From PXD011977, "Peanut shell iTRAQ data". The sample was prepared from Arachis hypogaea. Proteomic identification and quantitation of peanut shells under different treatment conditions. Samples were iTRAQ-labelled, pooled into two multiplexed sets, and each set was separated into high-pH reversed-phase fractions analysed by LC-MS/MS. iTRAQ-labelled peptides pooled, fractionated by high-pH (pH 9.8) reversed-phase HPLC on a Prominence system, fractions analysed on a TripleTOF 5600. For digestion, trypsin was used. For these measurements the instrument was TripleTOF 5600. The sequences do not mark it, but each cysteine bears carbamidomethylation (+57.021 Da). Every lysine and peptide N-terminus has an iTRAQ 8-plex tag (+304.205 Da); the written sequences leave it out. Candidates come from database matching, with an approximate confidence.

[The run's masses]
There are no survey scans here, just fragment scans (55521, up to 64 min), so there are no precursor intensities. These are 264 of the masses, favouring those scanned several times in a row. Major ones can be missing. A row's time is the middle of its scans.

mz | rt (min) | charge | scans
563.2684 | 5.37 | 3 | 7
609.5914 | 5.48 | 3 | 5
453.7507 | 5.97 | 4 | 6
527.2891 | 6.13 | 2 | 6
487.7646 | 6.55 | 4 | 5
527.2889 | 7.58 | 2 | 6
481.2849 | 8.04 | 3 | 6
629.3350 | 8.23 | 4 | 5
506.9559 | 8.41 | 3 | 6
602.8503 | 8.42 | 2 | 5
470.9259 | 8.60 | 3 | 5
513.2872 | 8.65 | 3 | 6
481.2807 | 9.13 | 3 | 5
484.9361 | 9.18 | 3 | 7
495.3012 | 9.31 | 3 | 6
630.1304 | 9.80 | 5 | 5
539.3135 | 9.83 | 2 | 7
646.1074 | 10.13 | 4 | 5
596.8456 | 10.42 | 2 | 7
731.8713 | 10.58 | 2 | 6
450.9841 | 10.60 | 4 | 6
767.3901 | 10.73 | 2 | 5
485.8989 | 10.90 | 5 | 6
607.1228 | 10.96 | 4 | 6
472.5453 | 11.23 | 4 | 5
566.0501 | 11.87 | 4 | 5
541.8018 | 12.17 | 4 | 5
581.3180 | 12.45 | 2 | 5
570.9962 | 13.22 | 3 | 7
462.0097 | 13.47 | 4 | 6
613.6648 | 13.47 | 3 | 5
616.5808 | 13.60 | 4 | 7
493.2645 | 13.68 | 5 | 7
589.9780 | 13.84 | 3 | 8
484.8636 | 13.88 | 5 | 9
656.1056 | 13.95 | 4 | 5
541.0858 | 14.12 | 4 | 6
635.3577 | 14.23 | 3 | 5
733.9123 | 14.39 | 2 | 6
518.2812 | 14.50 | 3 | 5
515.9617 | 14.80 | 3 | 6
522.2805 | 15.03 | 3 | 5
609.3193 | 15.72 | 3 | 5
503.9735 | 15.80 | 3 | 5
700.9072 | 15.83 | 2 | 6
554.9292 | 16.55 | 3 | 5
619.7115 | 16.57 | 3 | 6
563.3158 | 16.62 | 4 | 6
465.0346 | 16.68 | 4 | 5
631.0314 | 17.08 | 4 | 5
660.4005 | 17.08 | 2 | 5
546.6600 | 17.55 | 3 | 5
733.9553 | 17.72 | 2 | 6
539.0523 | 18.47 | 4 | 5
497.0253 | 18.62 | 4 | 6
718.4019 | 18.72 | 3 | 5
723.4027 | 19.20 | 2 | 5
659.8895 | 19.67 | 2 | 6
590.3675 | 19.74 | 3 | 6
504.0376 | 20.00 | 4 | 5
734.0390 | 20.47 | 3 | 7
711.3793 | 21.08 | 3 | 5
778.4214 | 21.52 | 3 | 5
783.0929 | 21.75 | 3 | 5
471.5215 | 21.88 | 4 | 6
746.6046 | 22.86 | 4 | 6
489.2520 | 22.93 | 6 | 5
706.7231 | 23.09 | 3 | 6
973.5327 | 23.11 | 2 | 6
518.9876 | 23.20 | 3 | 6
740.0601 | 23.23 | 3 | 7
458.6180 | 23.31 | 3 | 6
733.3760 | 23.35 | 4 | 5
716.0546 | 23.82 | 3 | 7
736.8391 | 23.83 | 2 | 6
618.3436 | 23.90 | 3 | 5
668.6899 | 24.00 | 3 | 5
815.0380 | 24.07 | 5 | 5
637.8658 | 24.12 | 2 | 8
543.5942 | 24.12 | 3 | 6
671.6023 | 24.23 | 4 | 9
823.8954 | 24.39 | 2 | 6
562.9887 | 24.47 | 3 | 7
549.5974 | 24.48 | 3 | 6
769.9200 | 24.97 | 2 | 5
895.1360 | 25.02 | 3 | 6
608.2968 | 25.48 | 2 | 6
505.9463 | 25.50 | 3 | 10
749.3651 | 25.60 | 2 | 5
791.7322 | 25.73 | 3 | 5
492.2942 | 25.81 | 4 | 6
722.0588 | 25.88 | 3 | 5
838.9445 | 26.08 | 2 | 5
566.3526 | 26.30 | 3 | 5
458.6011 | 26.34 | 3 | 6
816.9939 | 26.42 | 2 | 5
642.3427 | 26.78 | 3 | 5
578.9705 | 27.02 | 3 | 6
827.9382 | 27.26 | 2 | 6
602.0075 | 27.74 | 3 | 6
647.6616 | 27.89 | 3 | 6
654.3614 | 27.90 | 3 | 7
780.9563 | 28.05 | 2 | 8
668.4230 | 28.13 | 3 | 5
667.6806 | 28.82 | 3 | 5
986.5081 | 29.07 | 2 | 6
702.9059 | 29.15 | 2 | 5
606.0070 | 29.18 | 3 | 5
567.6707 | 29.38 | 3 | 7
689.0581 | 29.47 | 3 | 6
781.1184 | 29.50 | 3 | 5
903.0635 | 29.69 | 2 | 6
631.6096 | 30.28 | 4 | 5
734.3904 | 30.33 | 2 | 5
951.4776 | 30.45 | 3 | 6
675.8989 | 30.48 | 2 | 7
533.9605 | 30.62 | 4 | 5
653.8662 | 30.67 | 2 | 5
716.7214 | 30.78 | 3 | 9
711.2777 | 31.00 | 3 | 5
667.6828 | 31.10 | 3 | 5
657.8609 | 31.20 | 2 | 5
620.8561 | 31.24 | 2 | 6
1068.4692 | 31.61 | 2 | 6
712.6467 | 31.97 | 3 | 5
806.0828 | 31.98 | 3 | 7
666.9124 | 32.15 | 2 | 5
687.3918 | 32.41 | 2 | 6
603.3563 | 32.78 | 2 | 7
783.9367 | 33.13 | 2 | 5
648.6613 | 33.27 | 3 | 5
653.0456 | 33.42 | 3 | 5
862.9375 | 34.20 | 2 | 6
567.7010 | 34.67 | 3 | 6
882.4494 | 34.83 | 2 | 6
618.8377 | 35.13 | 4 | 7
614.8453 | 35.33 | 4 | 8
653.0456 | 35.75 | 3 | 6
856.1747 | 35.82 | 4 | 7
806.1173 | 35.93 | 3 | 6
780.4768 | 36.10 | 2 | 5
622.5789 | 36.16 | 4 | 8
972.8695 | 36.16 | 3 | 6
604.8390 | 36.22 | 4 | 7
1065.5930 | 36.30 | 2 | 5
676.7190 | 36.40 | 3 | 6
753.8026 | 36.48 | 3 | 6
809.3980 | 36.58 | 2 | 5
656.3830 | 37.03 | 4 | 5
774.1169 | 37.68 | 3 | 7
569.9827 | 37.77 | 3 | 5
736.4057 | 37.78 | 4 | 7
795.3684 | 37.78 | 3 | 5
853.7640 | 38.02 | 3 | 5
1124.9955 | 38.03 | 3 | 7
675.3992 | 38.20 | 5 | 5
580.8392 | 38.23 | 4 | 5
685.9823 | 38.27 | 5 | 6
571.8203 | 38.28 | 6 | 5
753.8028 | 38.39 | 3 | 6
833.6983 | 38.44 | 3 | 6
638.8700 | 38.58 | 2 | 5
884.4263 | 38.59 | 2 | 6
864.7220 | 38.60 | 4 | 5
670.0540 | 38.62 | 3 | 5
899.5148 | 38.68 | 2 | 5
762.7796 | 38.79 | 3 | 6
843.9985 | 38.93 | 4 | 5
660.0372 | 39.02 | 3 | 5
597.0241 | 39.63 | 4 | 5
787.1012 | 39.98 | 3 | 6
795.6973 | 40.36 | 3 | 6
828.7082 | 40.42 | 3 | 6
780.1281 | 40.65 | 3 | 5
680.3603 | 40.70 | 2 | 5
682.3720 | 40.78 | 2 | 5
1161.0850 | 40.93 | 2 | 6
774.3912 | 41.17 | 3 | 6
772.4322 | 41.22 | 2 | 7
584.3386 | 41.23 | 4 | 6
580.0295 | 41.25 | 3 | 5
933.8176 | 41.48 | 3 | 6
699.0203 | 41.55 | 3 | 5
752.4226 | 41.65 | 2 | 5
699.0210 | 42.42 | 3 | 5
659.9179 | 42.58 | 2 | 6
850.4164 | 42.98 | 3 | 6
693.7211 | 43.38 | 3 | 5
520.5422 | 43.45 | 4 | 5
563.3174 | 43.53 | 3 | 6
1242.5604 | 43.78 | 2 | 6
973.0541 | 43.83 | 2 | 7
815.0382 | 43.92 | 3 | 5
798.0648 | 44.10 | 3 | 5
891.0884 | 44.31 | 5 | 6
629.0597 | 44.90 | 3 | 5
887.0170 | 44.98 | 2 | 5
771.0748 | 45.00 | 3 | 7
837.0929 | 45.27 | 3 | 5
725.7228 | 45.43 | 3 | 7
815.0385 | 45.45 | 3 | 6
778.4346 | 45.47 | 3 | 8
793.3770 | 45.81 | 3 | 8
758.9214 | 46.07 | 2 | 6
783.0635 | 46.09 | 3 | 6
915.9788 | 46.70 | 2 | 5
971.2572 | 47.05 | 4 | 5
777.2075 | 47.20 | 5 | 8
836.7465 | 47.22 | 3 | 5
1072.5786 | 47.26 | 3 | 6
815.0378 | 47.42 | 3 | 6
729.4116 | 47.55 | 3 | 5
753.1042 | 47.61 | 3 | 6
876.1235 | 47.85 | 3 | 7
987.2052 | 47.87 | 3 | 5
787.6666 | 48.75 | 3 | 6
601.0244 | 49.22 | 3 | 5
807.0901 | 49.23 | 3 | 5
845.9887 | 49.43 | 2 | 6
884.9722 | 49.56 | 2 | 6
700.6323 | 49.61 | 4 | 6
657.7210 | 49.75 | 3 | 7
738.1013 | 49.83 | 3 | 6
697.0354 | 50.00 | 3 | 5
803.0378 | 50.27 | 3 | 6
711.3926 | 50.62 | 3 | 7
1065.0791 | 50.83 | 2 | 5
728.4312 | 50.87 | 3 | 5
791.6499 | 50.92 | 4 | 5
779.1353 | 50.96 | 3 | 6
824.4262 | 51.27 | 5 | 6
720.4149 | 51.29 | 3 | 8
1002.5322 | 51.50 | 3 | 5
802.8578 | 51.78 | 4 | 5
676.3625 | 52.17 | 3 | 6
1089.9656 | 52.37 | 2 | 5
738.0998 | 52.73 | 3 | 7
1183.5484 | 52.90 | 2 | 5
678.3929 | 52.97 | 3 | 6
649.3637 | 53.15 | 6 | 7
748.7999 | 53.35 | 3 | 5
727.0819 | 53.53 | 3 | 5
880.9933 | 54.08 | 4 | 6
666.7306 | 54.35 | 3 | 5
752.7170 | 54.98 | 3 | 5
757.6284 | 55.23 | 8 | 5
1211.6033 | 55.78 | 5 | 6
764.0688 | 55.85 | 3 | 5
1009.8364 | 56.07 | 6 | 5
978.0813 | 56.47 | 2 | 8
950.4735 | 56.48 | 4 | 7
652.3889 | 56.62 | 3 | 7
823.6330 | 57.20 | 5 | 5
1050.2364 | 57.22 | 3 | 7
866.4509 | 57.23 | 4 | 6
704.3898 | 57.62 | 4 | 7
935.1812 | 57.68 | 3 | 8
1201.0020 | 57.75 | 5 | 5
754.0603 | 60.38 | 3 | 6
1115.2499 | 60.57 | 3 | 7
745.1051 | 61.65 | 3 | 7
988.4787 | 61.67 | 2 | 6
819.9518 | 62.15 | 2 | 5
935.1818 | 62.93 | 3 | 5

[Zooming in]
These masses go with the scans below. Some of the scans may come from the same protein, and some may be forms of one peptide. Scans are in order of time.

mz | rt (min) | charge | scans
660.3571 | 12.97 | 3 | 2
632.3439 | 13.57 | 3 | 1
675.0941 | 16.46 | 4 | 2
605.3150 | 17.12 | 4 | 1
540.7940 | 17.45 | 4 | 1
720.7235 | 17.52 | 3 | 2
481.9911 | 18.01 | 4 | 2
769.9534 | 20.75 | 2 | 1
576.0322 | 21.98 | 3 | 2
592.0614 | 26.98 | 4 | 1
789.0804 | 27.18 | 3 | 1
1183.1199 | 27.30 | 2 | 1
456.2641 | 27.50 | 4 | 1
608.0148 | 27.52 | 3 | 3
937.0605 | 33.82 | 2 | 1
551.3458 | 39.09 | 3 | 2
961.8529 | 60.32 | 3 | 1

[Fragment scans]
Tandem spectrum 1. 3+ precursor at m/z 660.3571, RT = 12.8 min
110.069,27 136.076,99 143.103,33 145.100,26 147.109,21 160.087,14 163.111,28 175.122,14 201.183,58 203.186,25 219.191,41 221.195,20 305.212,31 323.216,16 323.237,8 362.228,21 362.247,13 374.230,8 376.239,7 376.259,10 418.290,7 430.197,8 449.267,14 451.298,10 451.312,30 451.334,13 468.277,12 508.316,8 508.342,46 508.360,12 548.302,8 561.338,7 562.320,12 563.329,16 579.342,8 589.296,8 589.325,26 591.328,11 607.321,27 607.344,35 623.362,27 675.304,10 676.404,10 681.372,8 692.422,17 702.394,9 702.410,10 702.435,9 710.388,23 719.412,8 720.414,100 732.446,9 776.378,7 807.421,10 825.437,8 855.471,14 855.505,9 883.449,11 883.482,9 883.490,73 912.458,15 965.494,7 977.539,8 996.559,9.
Proposed sequence: GSGTLYLASDSN[Deamidated]GK
Match confidence: secure
Not ruled out: none in contention
Protein: Auxin-binding protein (Ahy_A02g006045, A0A445E978)
Ion assignments:
- 451.312: y1+
- 508.342: y2+
- 623.362: y3+
- 710.388: y4+
- 825.437: y5+
- 912.458: y6+
- 362.228: b1+
- 449.267: b2+
- 607.344: b4+
- 720.414: b5+
- 883.482: b6+
- 996.559: b7+
- 807.421: y5-H2O+
- 965.494: y7-H2O+
- 589.325: b4-H2O+
- 702.410: b5-H2O+
- 579.342: a4+
- 692.422: a5+
- 136.076: imm(Y)
- 305.212: cleaved tag

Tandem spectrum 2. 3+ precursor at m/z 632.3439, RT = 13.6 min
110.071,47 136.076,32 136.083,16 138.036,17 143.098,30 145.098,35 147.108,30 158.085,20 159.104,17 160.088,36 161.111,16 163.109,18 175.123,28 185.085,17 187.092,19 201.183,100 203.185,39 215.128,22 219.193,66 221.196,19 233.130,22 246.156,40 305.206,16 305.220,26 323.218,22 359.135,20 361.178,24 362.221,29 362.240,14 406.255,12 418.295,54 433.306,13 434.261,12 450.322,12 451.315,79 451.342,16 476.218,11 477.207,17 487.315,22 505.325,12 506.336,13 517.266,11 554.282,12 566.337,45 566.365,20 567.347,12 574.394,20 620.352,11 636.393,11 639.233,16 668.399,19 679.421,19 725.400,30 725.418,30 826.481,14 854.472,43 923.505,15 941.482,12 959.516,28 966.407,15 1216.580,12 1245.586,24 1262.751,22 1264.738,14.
Proposed sequence: LSYGESQM[Oxidation]LDK
Match confidence: secure
Not ruled out: none in contention
Protein: V-type proton ATPase subunit (Ahy_A04g017692, A0A444ZQB2)
Ion assignments:
- 451.315: y1+
- 566.337: y2+
- 679.421: y3+
- 826.481: y4+
- 418.295: b1+
- 505.325: b2+
- 668.399: b3+
- 725.418: b4+
- 854.472: b5+
- 941.482: b6+
- 1216.580: b8+
- 433.306: y1-H2O+
- 487.315: b2-H2O+
- 476.218: int(SQM[Oxidation]L)
- 136.076: imm(Y)

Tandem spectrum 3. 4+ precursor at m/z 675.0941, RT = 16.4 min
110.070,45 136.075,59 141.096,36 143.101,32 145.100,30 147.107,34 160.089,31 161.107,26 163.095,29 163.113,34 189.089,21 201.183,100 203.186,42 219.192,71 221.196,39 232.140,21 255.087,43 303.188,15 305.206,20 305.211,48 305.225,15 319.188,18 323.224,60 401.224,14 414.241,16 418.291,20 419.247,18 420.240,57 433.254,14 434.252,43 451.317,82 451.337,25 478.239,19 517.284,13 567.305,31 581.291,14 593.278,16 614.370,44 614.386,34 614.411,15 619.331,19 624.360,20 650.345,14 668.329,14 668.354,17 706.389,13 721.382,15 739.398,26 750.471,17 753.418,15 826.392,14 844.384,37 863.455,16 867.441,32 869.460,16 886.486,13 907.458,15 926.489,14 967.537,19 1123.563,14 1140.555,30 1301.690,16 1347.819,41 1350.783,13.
Proposed sequence: DFTAQTGDPTGTGTGGDSIYK
Match confidence: probable
Not ruled out: none in contention
Protein: Peptidyl-prolyl cis-trans isomerase (Ahy_A10g046787, A0A445B0J5)
Ion assignments:
- 451.317: y1+
- 614.386: y2+
- 420.240: b1+
- 567.305: b2+
- 668.354: b3+
- 739.398: b4+
- 867.441: b5+
- 1140.555: b8+
- 907.458: y16-NH3++
- 650.345: b3-H2O+
- 721.382: b4-H2O+
- 136.075: imm(Y)
- 305.211: cleaved tag

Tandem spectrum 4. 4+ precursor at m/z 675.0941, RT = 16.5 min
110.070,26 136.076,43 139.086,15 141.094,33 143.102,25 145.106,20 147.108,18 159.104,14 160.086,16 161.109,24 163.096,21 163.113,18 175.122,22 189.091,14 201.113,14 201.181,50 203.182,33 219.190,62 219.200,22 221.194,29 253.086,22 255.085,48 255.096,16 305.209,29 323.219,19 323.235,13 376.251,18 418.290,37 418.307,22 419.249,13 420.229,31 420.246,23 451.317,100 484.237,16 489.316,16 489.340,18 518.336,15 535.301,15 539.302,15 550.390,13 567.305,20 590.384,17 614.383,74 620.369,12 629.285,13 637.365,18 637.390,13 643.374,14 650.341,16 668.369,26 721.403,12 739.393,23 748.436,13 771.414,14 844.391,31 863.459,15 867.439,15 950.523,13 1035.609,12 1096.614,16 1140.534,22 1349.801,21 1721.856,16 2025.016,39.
Same precursor as scan 3 and at about the same time. The peaks in common include that scan's b1+, b2+, b3+, b4+, b5+, b8+, y1+ and y2+.
Proposed sequence: DFTAQTGDPTGTGTGGDSIYK
Match confidence: probable
Not ruled out: none in contention
Protein: Peptidyl-prolyl cis-trans isomerase (Ahy_A10g046787, A0A445B0J5)
Ion assignments:
- 451.317: y1+
- 614.383: y2+
- 420.246: b1+
- 567.305: b2+
- 668.369: b3+
- 739.393: b4+
- 867.439: b5+
- 1140.534: b8+
- 650.341: b3-H2O+
- 136.076: imm(Y)

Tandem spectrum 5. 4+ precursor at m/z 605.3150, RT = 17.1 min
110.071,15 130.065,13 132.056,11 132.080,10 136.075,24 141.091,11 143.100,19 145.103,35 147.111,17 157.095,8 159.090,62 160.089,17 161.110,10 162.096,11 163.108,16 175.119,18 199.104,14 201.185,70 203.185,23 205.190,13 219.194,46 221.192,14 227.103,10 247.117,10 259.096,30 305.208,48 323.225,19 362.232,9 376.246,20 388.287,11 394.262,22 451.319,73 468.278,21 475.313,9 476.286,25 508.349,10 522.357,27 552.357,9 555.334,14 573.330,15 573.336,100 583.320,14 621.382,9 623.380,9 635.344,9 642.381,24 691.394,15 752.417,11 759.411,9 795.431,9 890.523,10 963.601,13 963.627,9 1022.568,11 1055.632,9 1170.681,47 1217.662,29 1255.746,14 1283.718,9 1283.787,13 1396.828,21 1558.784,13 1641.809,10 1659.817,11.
Proposed sequence: YN[Deamidated]N[Deamidated]SKPEDTWPTISR
Match confidence: probable
Not ruled out: none in contention
Protein: Uncharacterized protein (Ahy_B05g073762, A0A444YWX2)
Ion assignments:
- 175.119: y1+
- 476.286: y4+
- 573.336: y5+
- 759.411: y6+
- 468.278: b1+
- 1217.662: b5+
- 1558.784: b8+
- 1659.817: b9+
- 555.334: y5-H2O+
- 1641.809: b9-H2O+
- 136.075: imm(Y)
- 159.090: imm(W)

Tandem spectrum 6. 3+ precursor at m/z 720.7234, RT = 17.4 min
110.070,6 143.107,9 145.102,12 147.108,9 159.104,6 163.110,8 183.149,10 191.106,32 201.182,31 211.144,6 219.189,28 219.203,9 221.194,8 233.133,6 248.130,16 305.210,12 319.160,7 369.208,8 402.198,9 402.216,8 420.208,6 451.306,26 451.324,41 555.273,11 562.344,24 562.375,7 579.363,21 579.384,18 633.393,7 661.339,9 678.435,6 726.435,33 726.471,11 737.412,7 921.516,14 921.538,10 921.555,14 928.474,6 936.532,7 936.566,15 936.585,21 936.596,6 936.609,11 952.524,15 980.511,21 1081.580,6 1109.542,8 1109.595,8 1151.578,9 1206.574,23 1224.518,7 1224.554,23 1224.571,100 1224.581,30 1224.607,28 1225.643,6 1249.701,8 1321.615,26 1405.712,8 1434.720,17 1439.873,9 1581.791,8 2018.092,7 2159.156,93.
Proposed sequence: RFENEEDPLFQK
Match confidence: secure
Not ruled out: none in contention
Protein: Trans-cinnamate 4-monooxygenase (Ahy_B07g087320, A0A444YBS5)
Ion assignments:
- 451.324: y1+
- 579.384: y2+
- 726.435: y3+
- 936.585: y5+
- 737.412: b3+
- 980.511: b5+
- 1109.542: b6+
- 555.273: b6++
- 1224.581: b7+
- 1321.615: b8+
- 1434.720: b9+
- 1581.791: b10+
- 562.344: y2-NH3+
- 1405.712: y9-H2O+
- 1206.574: b7-H2O+

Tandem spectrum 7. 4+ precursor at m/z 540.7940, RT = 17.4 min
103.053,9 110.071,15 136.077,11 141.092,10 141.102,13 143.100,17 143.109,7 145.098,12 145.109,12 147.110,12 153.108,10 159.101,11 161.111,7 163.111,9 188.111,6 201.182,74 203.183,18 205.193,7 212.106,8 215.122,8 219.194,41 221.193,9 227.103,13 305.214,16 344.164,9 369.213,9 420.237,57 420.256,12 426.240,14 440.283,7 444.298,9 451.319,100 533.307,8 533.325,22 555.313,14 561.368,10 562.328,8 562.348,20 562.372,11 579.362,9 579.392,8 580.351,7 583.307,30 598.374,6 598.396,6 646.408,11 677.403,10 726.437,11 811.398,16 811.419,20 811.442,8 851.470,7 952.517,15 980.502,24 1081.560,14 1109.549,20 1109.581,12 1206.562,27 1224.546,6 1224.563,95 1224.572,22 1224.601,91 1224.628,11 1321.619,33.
The same neutral mass as scan 6, at another charge and at about the same time. Shared peaks include that scan's b5+, b6+, b7+, b8+, y1+ and y3+.
Proposed sequence: RFENEEDPLFQK
Match confidence: secure
Not ruled out: none in contention
Protein: Trans-cinnamate 4-monooxygenase (Ahy_B07g087320, A0A444YBS5)
Ion assignments:
- 451.319: y1+
- 726.437: y3+
- 369.213: b3++
- 851.470: b4+
- 426.240: b4++
- 980.502: b5+
- 1109.549: b6+
- 1224.572: b7+
- 1321.619: b8+
- 562.348: y2-NH3+
- 1206.562: b7-H2O+

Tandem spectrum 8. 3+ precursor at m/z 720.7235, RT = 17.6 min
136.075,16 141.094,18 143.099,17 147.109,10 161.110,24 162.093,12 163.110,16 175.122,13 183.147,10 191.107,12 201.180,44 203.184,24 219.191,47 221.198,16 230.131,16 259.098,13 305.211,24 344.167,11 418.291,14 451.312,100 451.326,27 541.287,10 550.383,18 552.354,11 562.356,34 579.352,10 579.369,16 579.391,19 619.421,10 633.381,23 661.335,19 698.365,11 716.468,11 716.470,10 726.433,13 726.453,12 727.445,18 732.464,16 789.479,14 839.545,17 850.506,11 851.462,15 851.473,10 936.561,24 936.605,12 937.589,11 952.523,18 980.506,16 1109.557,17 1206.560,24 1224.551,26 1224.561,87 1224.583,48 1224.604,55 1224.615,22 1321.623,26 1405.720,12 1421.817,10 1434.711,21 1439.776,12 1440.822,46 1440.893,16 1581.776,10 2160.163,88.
Same precursor as scan 6 and at about the same time. Shared peaks include that scan's b5+, b6+, b7+, b8+, b9+ and b10+.
Proposed sequence: RFENEEDPLFQK
Match confidence: secure
Not ruled out: none in contention
Protein: Trans-cinnamate 4-monooxygenase (Ahy_B07g087320, A0A444YBS5)
Ion assignments:
- 451.312: y1+
- 579.369: y2+
- 726.453: y3+
- 839.545: y4+
- 851.462: b4+
- 980.506: b5+
- 1109.557: b6+
- 1224.583: b7+
- 1321.623: b8+
- 1434.711: b9+
- 1581.776: b10+
- 562.356: y2-NH3+
- 1405.720: y9-H2O+
- 1206.560: b7-H2O+
- 305.211: cleaved tag

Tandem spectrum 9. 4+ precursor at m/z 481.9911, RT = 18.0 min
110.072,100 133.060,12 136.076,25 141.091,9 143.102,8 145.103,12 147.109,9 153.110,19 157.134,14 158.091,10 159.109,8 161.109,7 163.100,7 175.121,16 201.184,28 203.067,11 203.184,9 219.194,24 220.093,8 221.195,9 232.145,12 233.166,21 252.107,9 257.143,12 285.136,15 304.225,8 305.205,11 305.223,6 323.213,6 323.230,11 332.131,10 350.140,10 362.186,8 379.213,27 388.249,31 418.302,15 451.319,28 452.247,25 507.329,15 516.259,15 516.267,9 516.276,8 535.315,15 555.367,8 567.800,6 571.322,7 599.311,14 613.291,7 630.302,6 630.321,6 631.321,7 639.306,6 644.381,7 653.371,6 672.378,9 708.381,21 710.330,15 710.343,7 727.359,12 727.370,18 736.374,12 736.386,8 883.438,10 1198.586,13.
Proposed sequence: M[Oxidation]FHFISDPNHFGR
Match confidence: secure
Not ruled out: none in contention
Protein: Uncharacterized protein (Ahy_B05g073762, A0A444YWX2)
Ion assignments:
- 175.121: y1+
- 232.145: y2+
- 379.213: y3+
- 516.267: y4+
- 630.302: y5+
- 727.359: y6+
- 452.247: b1+
- 599.311: b2+
- 736.374: b3+
- 883.438: b4+
- 1198.586: b7+
- 516.259: b10+++
- 158.091: y1-NH3+
- 362.186: y3-NH3+
- 613.291: y5-NH3+
- 710.343: y6-NH3+
- 535.315: b2-CH4SO+
- 672.378: b3-CH4SO+
- 639.306: b8-H2O++
- 571.322: a2+
- 708.381: a3+
- 110.072: imm(H)

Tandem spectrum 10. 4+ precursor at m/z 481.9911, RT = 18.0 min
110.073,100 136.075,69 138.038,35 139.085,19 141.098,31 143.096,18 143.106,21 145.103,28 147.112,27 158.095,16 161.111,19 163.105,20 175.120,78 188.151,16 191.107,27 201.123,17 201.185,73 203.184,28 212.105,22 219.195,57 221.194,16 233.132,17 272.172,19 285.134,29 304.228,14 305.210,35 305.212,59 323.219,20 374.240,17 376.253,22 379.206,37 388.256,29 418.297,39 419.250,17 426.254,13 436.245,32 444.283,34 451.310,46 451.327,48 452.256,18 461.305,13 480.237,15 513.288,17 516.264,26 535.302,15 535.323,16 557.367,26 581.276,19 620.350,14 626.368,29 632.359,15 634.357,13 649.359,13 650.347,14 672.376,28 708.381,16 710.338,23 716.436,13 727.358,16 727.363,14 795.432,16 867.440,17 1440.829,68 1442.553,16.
The same precursor as scan 9 and at about the same time. The peaks in common include that scan's b1+, y1+, y3+, y4+ and y6+.
Proposed sequence: M[Oxidation]FHFISDPNHFGR
Match confidence: probable
Not ruled out: none in contention
Protein: Uncharacterized protein (Ahy_B05g073762, A0A444YWX2)
Ion assignments:
- 175.120: y1+
- 379.206: y3+
- 516.264: y4+
- 727.363: y6+
- 452.256: b1+
- 158.095: y1-NH3+
- 710.338: y6-NH3+
- 672.376: b3-CH4SO+
- 708.381: a3+
- 110.073: imm(H)
- 305.212: cleaved tag

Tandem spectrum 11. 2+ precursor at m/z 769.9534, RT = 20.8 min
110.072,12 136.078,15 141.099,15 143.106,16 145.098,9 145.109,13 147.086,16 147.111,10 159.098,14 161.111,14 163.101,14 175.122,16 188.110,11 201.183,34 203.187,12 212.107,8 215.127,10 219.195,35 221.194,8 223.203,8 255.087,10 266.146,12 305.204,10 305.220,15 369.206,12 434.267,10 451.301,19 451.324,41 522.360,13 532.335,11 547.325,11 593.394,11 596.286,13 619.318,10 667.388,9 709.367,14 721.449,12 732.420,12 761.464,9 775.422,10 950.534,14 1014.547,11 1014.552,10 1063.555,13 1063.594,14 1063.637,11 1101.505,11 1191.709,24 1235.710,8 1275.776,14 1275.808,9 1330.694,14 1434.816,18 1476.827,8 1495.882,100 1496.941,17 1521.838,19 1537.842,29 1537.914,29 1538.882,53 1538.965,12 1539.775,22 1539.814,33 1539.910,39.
Proposed sequence: unassigned

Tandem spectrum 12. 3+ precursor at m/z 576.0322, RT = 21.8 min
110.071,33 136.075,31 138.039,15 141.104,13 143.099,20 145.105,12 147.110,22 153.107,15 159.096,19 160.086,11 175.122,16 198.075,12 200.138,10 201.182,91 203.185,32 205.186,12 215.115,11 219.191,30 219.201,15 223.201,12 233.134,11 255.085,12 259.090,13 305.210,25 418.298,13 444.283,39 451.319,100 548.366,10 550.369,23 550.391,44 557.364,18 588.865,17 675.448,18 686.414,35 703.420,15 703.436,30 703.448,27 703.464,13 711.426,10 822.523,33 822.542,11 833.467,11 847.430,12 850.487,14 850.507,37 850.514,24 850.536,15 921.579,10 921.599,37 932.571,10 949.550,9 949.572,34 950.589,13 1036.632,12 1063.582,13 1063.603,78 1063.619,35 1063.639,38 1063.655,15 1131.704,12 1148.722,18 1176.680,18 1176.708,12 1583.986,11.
Proposed sequence: RIEFVNLVK
Match confidence: secure
Not ruled out: none in contention
Protein: 4-hydroxy-tetrahydrodipicolinate synthase (Ahy_B08g089121, A0A444XWV8)
Ion assignments:
- 451.319: y1+
- 550.391: y2+
- 703.436: b3+
- 850.507: b4+
- 949.572: b5+
- 1063.619: b6+
- 1176.708: b7+
- 588.865: b7++
- 557.364: b2-NH3+
- 686.414: b3-NH3+
- 833.467: b4-NH3+
- 675.448: a3+
- 921.579: a5+
- 305.210: cleaved tag

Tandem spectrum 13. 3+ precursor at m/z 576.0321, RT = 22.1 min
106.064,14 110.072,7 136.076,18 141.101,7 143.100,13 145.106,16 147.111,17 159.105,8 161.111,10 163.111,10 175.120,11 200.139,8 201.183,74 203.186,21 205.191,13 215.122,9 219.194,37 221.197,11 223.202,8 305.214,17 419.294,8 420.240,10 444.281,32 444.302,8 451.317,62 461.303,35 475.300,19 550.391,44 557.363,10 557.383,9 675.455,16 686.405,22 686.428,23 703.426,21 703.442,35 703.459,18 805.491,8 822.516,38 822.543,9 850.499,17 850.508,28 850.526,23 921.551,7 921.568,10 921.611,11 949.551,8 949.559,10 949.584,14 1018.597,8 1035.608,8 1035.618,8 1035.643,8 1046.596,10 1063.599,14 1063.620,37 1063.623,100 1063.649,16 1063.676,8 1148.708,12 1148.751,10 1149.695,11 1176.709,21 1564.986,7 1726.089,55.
The same precursor as scan 12 and at about the same time. Shared peaks include scan 12's b3+, b4+, b5+, b6+, b7+, y1+ and y2+.
Proposed sequence: RIEFVNLVK
Match confidence: secure
Not ruled out: none in contention
Protein: 4-hydroxy-tetrahydrodipicolinate synthase (Ahy_B08g089121, A0A444XWV8)
Ion assignments:
- 451.317: y1+
- 550.391: y2+
- 703.442: b3+
- 850.508: b4+
- 949.584: b5+
- 475.300: b5++
- 1063.620: b6+
- 1176.709: b7+
- 557.363: b2-NH3+
- 686.405: b3-NH3+
- 1046.596: b6-NH3+
- 675.455: a3+
- 822.516: a4+
- 1148.708: a7+
- 1726.089: prec+
- 305.214: cleaved tag

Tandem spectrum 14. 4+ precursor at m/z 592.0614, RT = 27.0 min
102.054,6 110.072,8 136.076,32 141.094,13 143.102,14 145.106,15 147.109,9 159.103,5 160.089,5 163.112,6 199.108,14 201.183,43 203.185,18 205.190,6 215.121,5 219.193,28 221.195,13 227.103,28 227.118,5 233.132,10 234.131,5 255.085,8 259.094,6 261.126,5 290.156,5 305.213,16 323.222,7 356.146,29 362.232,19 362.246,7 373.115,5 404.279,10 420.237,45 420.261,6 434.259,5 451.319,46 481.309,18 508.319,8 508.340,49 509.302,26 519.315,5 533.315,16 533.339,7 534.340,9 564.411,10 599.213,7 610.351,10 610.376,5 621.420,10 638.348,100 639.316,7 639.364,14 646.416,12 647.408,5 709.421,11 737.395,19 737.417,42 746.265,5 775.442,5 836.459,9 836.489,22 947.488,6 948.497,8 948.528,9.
Proposed sequence: GFEVVPEECTEYIGK
Match confidence: secure
Not ruled out: none in contention
Protein: Acid phosphatase (Ahy_B09g098232, A0A444XQR4)
Ion assignments:
- 451.319: y1+
- 508.340: y2+
- 621.420: y3+
- 362.232: b1+
- 509.302: b2+
- 638.348: b3+
- 737.417: b4+
- 836.489: b5+
- 481.309: a2+
- 610.351: a3+
- 709.421: a4+
- 356.146: int(PEE)
- 746.265: int(PEECTE)
- 102.054: imm(E)
- 136.076: imm(Y)
- 305.213: cleaved tag

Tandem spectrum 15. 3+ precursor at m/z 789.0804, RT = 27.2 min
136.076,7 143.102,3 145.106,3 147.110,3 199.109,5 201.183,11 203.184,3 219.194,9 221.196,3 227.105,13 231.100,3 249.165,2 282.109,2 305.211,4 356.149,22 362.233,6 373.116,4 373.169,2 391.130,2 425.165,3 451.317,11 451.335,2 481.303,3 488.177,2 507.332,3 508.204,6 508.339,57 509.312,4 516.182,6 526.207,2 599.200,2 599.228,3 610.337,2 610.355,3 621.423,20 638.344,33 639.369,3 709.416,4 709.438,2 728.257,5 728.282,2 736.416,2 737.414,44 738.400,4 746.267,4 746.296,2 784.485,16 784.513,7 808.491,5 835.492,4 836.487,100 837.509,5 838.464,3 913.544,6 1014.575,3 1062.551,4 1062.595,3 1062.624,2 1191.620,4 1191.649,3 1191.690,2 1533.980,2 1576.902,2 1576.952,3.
Same neutral mass as scan 14, in a different charge state and at about the same time. Shared peaks include scan 14's b1+, b3+, b4+, b5+, y1+, y2+ and y3+.
Proposed sequence: GFEVVPEECTEYIGK
Match confidence: secure
Not ruled out: none in contention
Protein: Acid phosphatase (Ahy_B09g098232, A0A444XQR4)
Ion assignments:
- 451.317: y1+
- 508.339: y2+
- 621.423: y3+
- 784.485: y4+
- 1014.575: y6+
- 362.233: b1+
- 638.344: b3+
- 737.414: b4+
- 836.487: b5+
- 1191.620: b8+
- 481.303: a2+
- 610.355: a3+
- 709.416: a4+
- 808.491: a5+
- 199.109: int(PE-CO)
- 227.105: int(PE)
- 373.116: int(ECT-H2O)
- 391.130: int(ECT)
- 746.267: int(PEECTE)
- 136.076: imm(Y)
- 305.211: cleaved tag

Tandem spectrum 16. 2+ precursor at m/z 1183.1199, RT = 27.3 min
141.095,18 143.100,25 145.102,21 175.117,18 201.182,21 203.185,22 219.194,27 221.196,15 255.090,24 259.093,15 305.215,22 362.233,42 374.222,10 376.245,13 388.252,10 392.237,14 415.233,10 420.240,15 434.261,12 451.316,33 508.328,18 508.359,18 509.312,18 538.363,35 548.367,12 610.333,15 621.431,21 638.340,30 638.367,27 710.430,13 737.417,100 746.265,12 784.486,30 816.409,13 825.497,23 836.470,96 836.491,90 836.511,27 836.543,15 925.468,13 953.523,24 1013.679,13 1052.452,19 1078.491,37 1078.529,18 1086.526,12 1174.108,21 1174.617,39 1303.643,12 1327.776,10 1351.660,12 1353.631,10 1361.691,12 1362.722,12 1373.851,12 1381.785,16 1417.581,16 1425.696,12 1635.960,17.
The same neutral mass as scan 15, in a different charge state and at about the same time. Shared peaks include scan 15's b1+, b3+, b4+, b5+, y1+, y3+ and y4+.
Proposed sequence: GFEVVPEECTEYIGK
Match confidence: secure
Not ruled out: none in contention
Protein: Acid phosphatase (Ahy_B09g098232, A0A444XQR4)
Ion assignments:
- 451.316: y1+
- 621.431: y3+
- 784.486: y4+
- 1174.617: y7+
- 1303.643: y8+
- 362.233: b1+
- 509.312: b2+
- 638.340: b3+
- 737.417: b4+
- 836.491: b5+
- 1351.660: b9+
- 1174.108: prec-H2O++
- 746.265: int(PEECTE)
- 305.215: cleaved tag

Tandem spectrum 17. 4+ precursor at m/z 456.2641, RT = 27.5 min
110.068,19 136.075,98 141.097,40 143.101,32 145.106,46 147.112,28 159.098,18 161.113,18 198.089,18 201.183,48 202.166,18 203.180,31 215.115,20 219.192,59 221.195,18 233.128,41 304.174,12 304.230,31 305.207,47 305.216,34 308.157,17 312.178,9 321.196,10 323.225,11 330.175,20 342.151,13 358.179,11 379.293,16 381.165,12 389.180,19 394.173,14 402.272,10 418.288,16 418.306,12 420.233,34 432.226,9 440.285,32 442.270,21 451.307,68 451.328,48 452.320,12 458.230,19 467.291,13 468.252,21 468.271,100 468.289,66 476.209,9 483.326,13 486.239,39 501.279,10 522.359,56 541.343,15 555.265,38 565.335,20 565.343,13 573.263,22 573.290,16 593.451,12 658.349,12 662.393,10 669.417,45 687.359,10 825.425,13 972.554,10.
Proposed sequence: YPPYQSIFAK
Match confidence: secure
Not ruled out: none in contention
Protein: V-type proton ATPase subunit (Ahy_A04g017692, A0A444ZQB2)
Ion assignments:
- 451.328: y1+
- 522.359: y2+
- 669.417: y3+
- 468.271: b1+
- 565.335: b2+
- 662.393: b3+
- 440.285: a1+
- 358.179: int(PPY)
- 486.239: int(PPYQ)
- 136.075: imm(Y)
- 305.216: cleaved tag

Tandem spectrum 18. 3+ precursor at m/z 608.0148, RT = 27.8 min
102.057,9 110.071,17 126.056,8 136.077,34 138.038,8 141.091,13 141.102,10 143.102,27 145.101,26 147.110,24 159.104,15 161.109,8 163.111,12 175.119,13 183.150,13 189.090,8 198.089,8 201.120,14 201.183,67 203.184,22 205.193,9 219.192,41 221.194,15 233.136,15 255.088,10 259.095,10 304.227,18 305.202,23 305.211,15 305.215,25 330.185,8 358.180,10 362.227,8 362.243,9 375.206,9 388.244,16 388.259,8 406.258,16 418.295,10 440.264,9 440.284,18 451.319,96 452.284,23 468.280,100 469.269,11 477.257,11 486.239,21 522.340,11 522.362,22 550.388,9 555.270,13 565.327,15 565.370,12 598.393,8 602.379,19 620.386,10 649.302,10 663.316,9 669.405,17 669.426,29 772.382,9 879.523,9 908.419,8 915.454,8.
The same neutral mass as scan 17, in a different charge state and at about the same time. The peaks in common include that scan's b1+, b2+, y1+, y2+ and y3+.
Proposed sequence: YPPYQSIFAK
Match confidence: secure
Not ruled out: none in contention
Protein: V-type proton ATPase subunit (Ahy_A04g017692, A0A444ZQB2)
Ion assignments:
- 451.319: y1+
- 522.362: y2+
- 669.426: y3+
- 468.280: b1+
- 565.327: b2+
- 440.284: a1+
- 358.180: int(PPY)
- 486.239: int(PPYQ)
- 136.077: imm(Y)
- 305.215: cleaved tag

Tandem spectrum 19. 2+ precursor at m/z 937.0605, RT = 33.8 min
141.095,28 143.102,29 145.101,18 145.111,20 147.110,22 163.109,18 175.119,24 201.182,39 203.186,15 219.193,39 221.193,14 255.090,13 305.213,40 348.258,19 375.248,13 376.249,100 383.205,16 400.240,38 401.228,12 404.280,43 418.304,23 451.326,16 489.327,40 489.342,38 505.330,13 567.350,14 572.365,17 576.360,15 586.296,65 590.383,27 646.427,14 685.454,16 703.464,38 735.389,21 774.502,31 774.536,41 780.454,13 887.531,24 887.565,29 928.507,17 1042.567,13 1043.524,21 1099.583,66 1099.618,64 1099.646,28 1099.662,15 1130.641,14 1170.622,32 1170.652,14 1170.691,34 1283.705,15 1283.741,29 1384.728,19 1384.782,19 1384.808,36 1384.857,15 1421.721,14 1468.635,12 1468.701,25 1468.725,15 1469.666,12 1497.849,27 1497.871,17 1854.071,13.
Proposed sequence: AITLAPN[Deamidated]ATIVAVASR
Match confidence: probable
Not ruled out: none in contention
Protein: Uncharacterized protein (Ahy_B05g073762, A0A444YWX2)
Ion assignments:
- 175.119: y1+
- 887.531: y9+
- 1099.618: y11+
- 1170.652: y12+
- 1283.741: y13+
- 1384.782: y14+
- 1497.871: y15+
- 376.249: b1+
- 489.327: b2+
- 590.383: b3+
- 703.464: b4+
- 774.502: b5+
- 400.240: y8-NH3++
- 572.365: b3-H2O+
- 685.454: b4-H2O+
- 348.258: a1+
- 305.213: cleaved tag

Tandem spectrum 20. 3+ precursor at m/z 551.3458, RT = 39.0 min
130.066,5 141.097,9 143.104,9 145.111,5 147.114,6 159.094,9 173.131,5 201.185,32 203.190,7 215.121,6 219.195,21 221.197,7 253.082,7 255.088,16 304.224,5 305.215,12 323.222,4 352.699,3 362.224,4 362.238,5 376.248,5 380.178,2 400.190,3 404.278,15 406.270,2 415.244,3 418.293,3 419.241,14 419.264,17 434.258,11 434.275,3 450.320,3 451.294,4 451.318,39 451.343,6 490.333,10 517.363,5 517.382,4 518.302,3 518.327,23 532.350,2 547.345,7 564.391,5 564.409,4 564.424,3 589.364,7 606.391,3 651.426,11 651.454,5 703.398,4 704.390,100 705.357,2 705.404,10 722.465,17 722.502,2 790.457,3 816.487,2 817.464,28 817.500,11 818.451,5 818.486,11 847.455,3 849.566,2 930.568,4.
Proposed sequence: GGVADLIASIK
Match confidence: secure
Not ruled out: none in contention
Protein: Replication factor C subunit 1 (Ahy_A03g015730, A0A445E1D9)
Ion assignments:
- 451.318: y1+
- 564.409: y2+
- 651.426: y3+
- 722.465: y4+
- 362.238: b1+
- 518.327: b3+
- 589.364: b4+
- 704.390: b5+
- 817.464: b6+
- 930.568: b7+
- 490.333: a3+
- 305.215: cleaved tag

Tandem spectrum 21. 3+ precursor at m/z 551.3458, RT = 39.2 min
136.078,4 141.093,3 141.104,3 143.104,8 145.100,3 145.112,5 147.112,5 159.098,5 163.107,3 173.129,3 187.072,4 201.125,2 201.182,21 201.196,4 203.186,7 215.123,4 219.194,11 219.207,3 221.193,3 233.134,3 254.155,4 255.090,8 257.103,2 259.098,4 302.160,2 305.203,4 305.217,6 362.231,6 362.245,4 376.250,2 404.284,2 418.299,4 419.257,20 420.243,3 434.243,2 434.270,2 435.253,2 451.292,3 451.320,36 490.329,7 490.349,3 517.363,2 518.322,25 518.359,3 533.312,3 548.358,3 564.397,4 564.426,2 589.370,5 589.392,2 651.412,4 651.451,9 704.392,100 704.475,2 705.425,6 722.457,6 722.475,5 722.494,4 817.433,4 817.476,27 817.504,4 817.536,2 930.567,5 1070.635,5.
Same precursor as scan 20 and at about the same time. The peaks in common include that scan's b3+, b4+, b5+, b6+, b7+, y1+, y2+ and y4+.
Proposed sequence: GGVADLIASIK
Match confidence: secure
Not ruled out: none in contention
Protein: Replication factor C subunit 1 (Ahy_A03g015730, A0A445E1D9)
Ion assignments:
- 451.320: y1+
- 564.397: y2+
- 722.475: y4+
- 362.231: b1+
- 419.257: b2+
- 518.322: b3+
- 589.370: b4+
- 704.392: b5+
- 817.476: b6+
- 930.567: b7+
- 817.536: y5-H2O+
- 1070.635: b9-H2O+
- 490.329: a3+
- 173.129: int(SI-CO)
- 187.072: int(AD)
- 201.125: int(SI)

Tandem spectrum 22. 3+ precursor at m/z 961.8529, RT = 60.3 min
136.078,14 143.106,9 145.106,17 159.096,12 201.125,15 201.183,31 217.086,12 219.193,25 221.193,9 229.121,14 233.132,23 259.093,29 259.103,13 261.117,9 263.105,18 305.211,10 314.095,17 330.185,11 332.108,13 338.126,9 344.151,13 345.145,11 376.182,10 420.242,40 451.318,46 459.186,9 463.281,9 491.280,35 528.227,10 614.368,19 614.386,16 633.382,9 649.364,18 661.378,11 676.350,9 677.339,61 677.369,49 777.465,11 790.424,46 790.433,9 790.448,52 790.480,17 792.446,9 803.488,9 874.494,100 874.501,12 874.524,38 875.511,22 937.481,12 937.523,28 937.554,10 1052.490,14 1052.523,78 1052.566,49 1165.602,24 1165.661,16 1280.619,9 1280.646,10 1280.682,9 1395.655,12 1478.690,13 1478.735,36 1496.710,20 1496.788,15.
Proposed sequence: DAWIFDIDDTLLSTVPYYK
Match confidence: secure
Not ruled out: none in contention
Protein: Acid phosphatase (Ahy_B09g098232, A0A444XQR4)
Ion assignments:
- 451.318: y1+
- 614.386: y2+
- 874.501: y4+
- 420.242: b1+
- 491.280: b2+
- 677.369: b3+
- 790.433: b4+
- 937.523: b5+
- 1052.523: b6+
- 1165.602: b7+
- 1280.646: b8+
- 1395.655: b9+
- 1496.710: b10+
- 1478.690: b10-H2O+
- 463.281: a2+
- 649.364: a3+
- 332.108: int(DDT)
- 136.078: imm(Y)
- 305.211: cleaved tag

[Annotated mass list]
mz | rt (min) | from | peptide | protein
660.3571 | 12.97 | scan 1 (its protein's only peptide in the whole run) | GSGTLYLASDSN[Deamidated]GK | Auxin-binding protein (A0A445E978) (rests on one peptide)
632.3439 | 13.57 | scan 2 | LSYGESQM[Oxidation]LDK | V-type proton ATPase subunit (A0A444ZQB2)
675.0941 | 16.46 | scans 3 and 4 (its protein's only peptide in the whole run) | DFTAQTGDPTGTGTGGDSIYK | Peptidyl-prolyl cis-trans isomerase (A0A445B0J5) (rests on one peptide)
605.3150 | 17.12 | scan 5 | YN[Deamidated]N[Deamidated]SKPEDTWPTISR | Uncharacterized protein (A0A444YWX2)
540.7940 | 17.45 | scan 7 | RFENEEDPLFQK | Trans-cinnamate 4-monooxygenase (A0A444YBS5)
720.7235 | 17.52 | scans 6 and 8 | RFENEEDPLFQK | Trans-cinnamate 4-monooxygenase (A0A444YBS5)
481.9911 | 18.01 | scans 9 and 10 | M[Oxidation]FHFISDPNHFGR | Uncharacterized protein (A0A444YWX2)
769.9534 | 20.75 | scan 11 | unlabelled | -
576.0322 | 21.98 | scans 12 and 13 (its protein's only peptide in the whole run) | RIEFVNLVK | 4-hydroxy-tetrahydrodipicolinate synthase (A0A444XWV8) (rests on one peptide)
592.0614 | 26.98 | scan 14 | GFEVVPEECTEYIGK | Acid phosphatase (A0A444XQR4)
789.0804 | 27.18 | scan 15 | GFEVVPEECTEYIGK | Acid phosphatase (A0A444XQR4)
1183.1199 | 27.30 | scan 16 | GFEVVPEECTEYIGK | Acid phosphatase (A0A444XQR4)
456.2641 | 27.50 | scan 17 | YPPYQSIFAK | V-type proton ATPase subunit (A0A444ZQB2)
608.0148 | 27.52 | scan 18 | YPPYQSIFAK | V-type proton ATPase subunit (A0A444ZQB2)
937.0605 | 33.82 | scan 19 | AITLAPN[Deamidated]ATIVAVASR | Uncharacterized protein (A0A444YWX2)
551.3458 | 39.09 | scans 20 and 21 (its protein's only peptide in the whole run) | GGVADLIASIK | Replication factor C subunit 1 (A0A445E1D9) (rests on one peptide)
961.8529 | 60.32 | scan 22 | DAWIFDIDDTLLSTVPYYK | Acid phosphatase (A0A444XQR4)

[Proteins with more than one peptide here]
- Scans 2, 17 and 18: 2 peptides of V-type proton ATPase subunit (Ahy_A04g017692, A0A444ZQB2). These scans cover residues 271-291 of its 351 residues.
- Scans 5, 9, 10 and 19: 3 peptides of Uncharacterized protein (Ahy_B05g073762, A0A444YWX2). These scans cover residues 25-40, 141-153 and 324-338 of its 362 residues.
- Scans 14, 15, 16 and 22: 2 peptides of Acid phosphatase (Ahy_B09g098232, A0A444XQR4). These scans cover residues 56-70 and 104-122 of its 255 residues.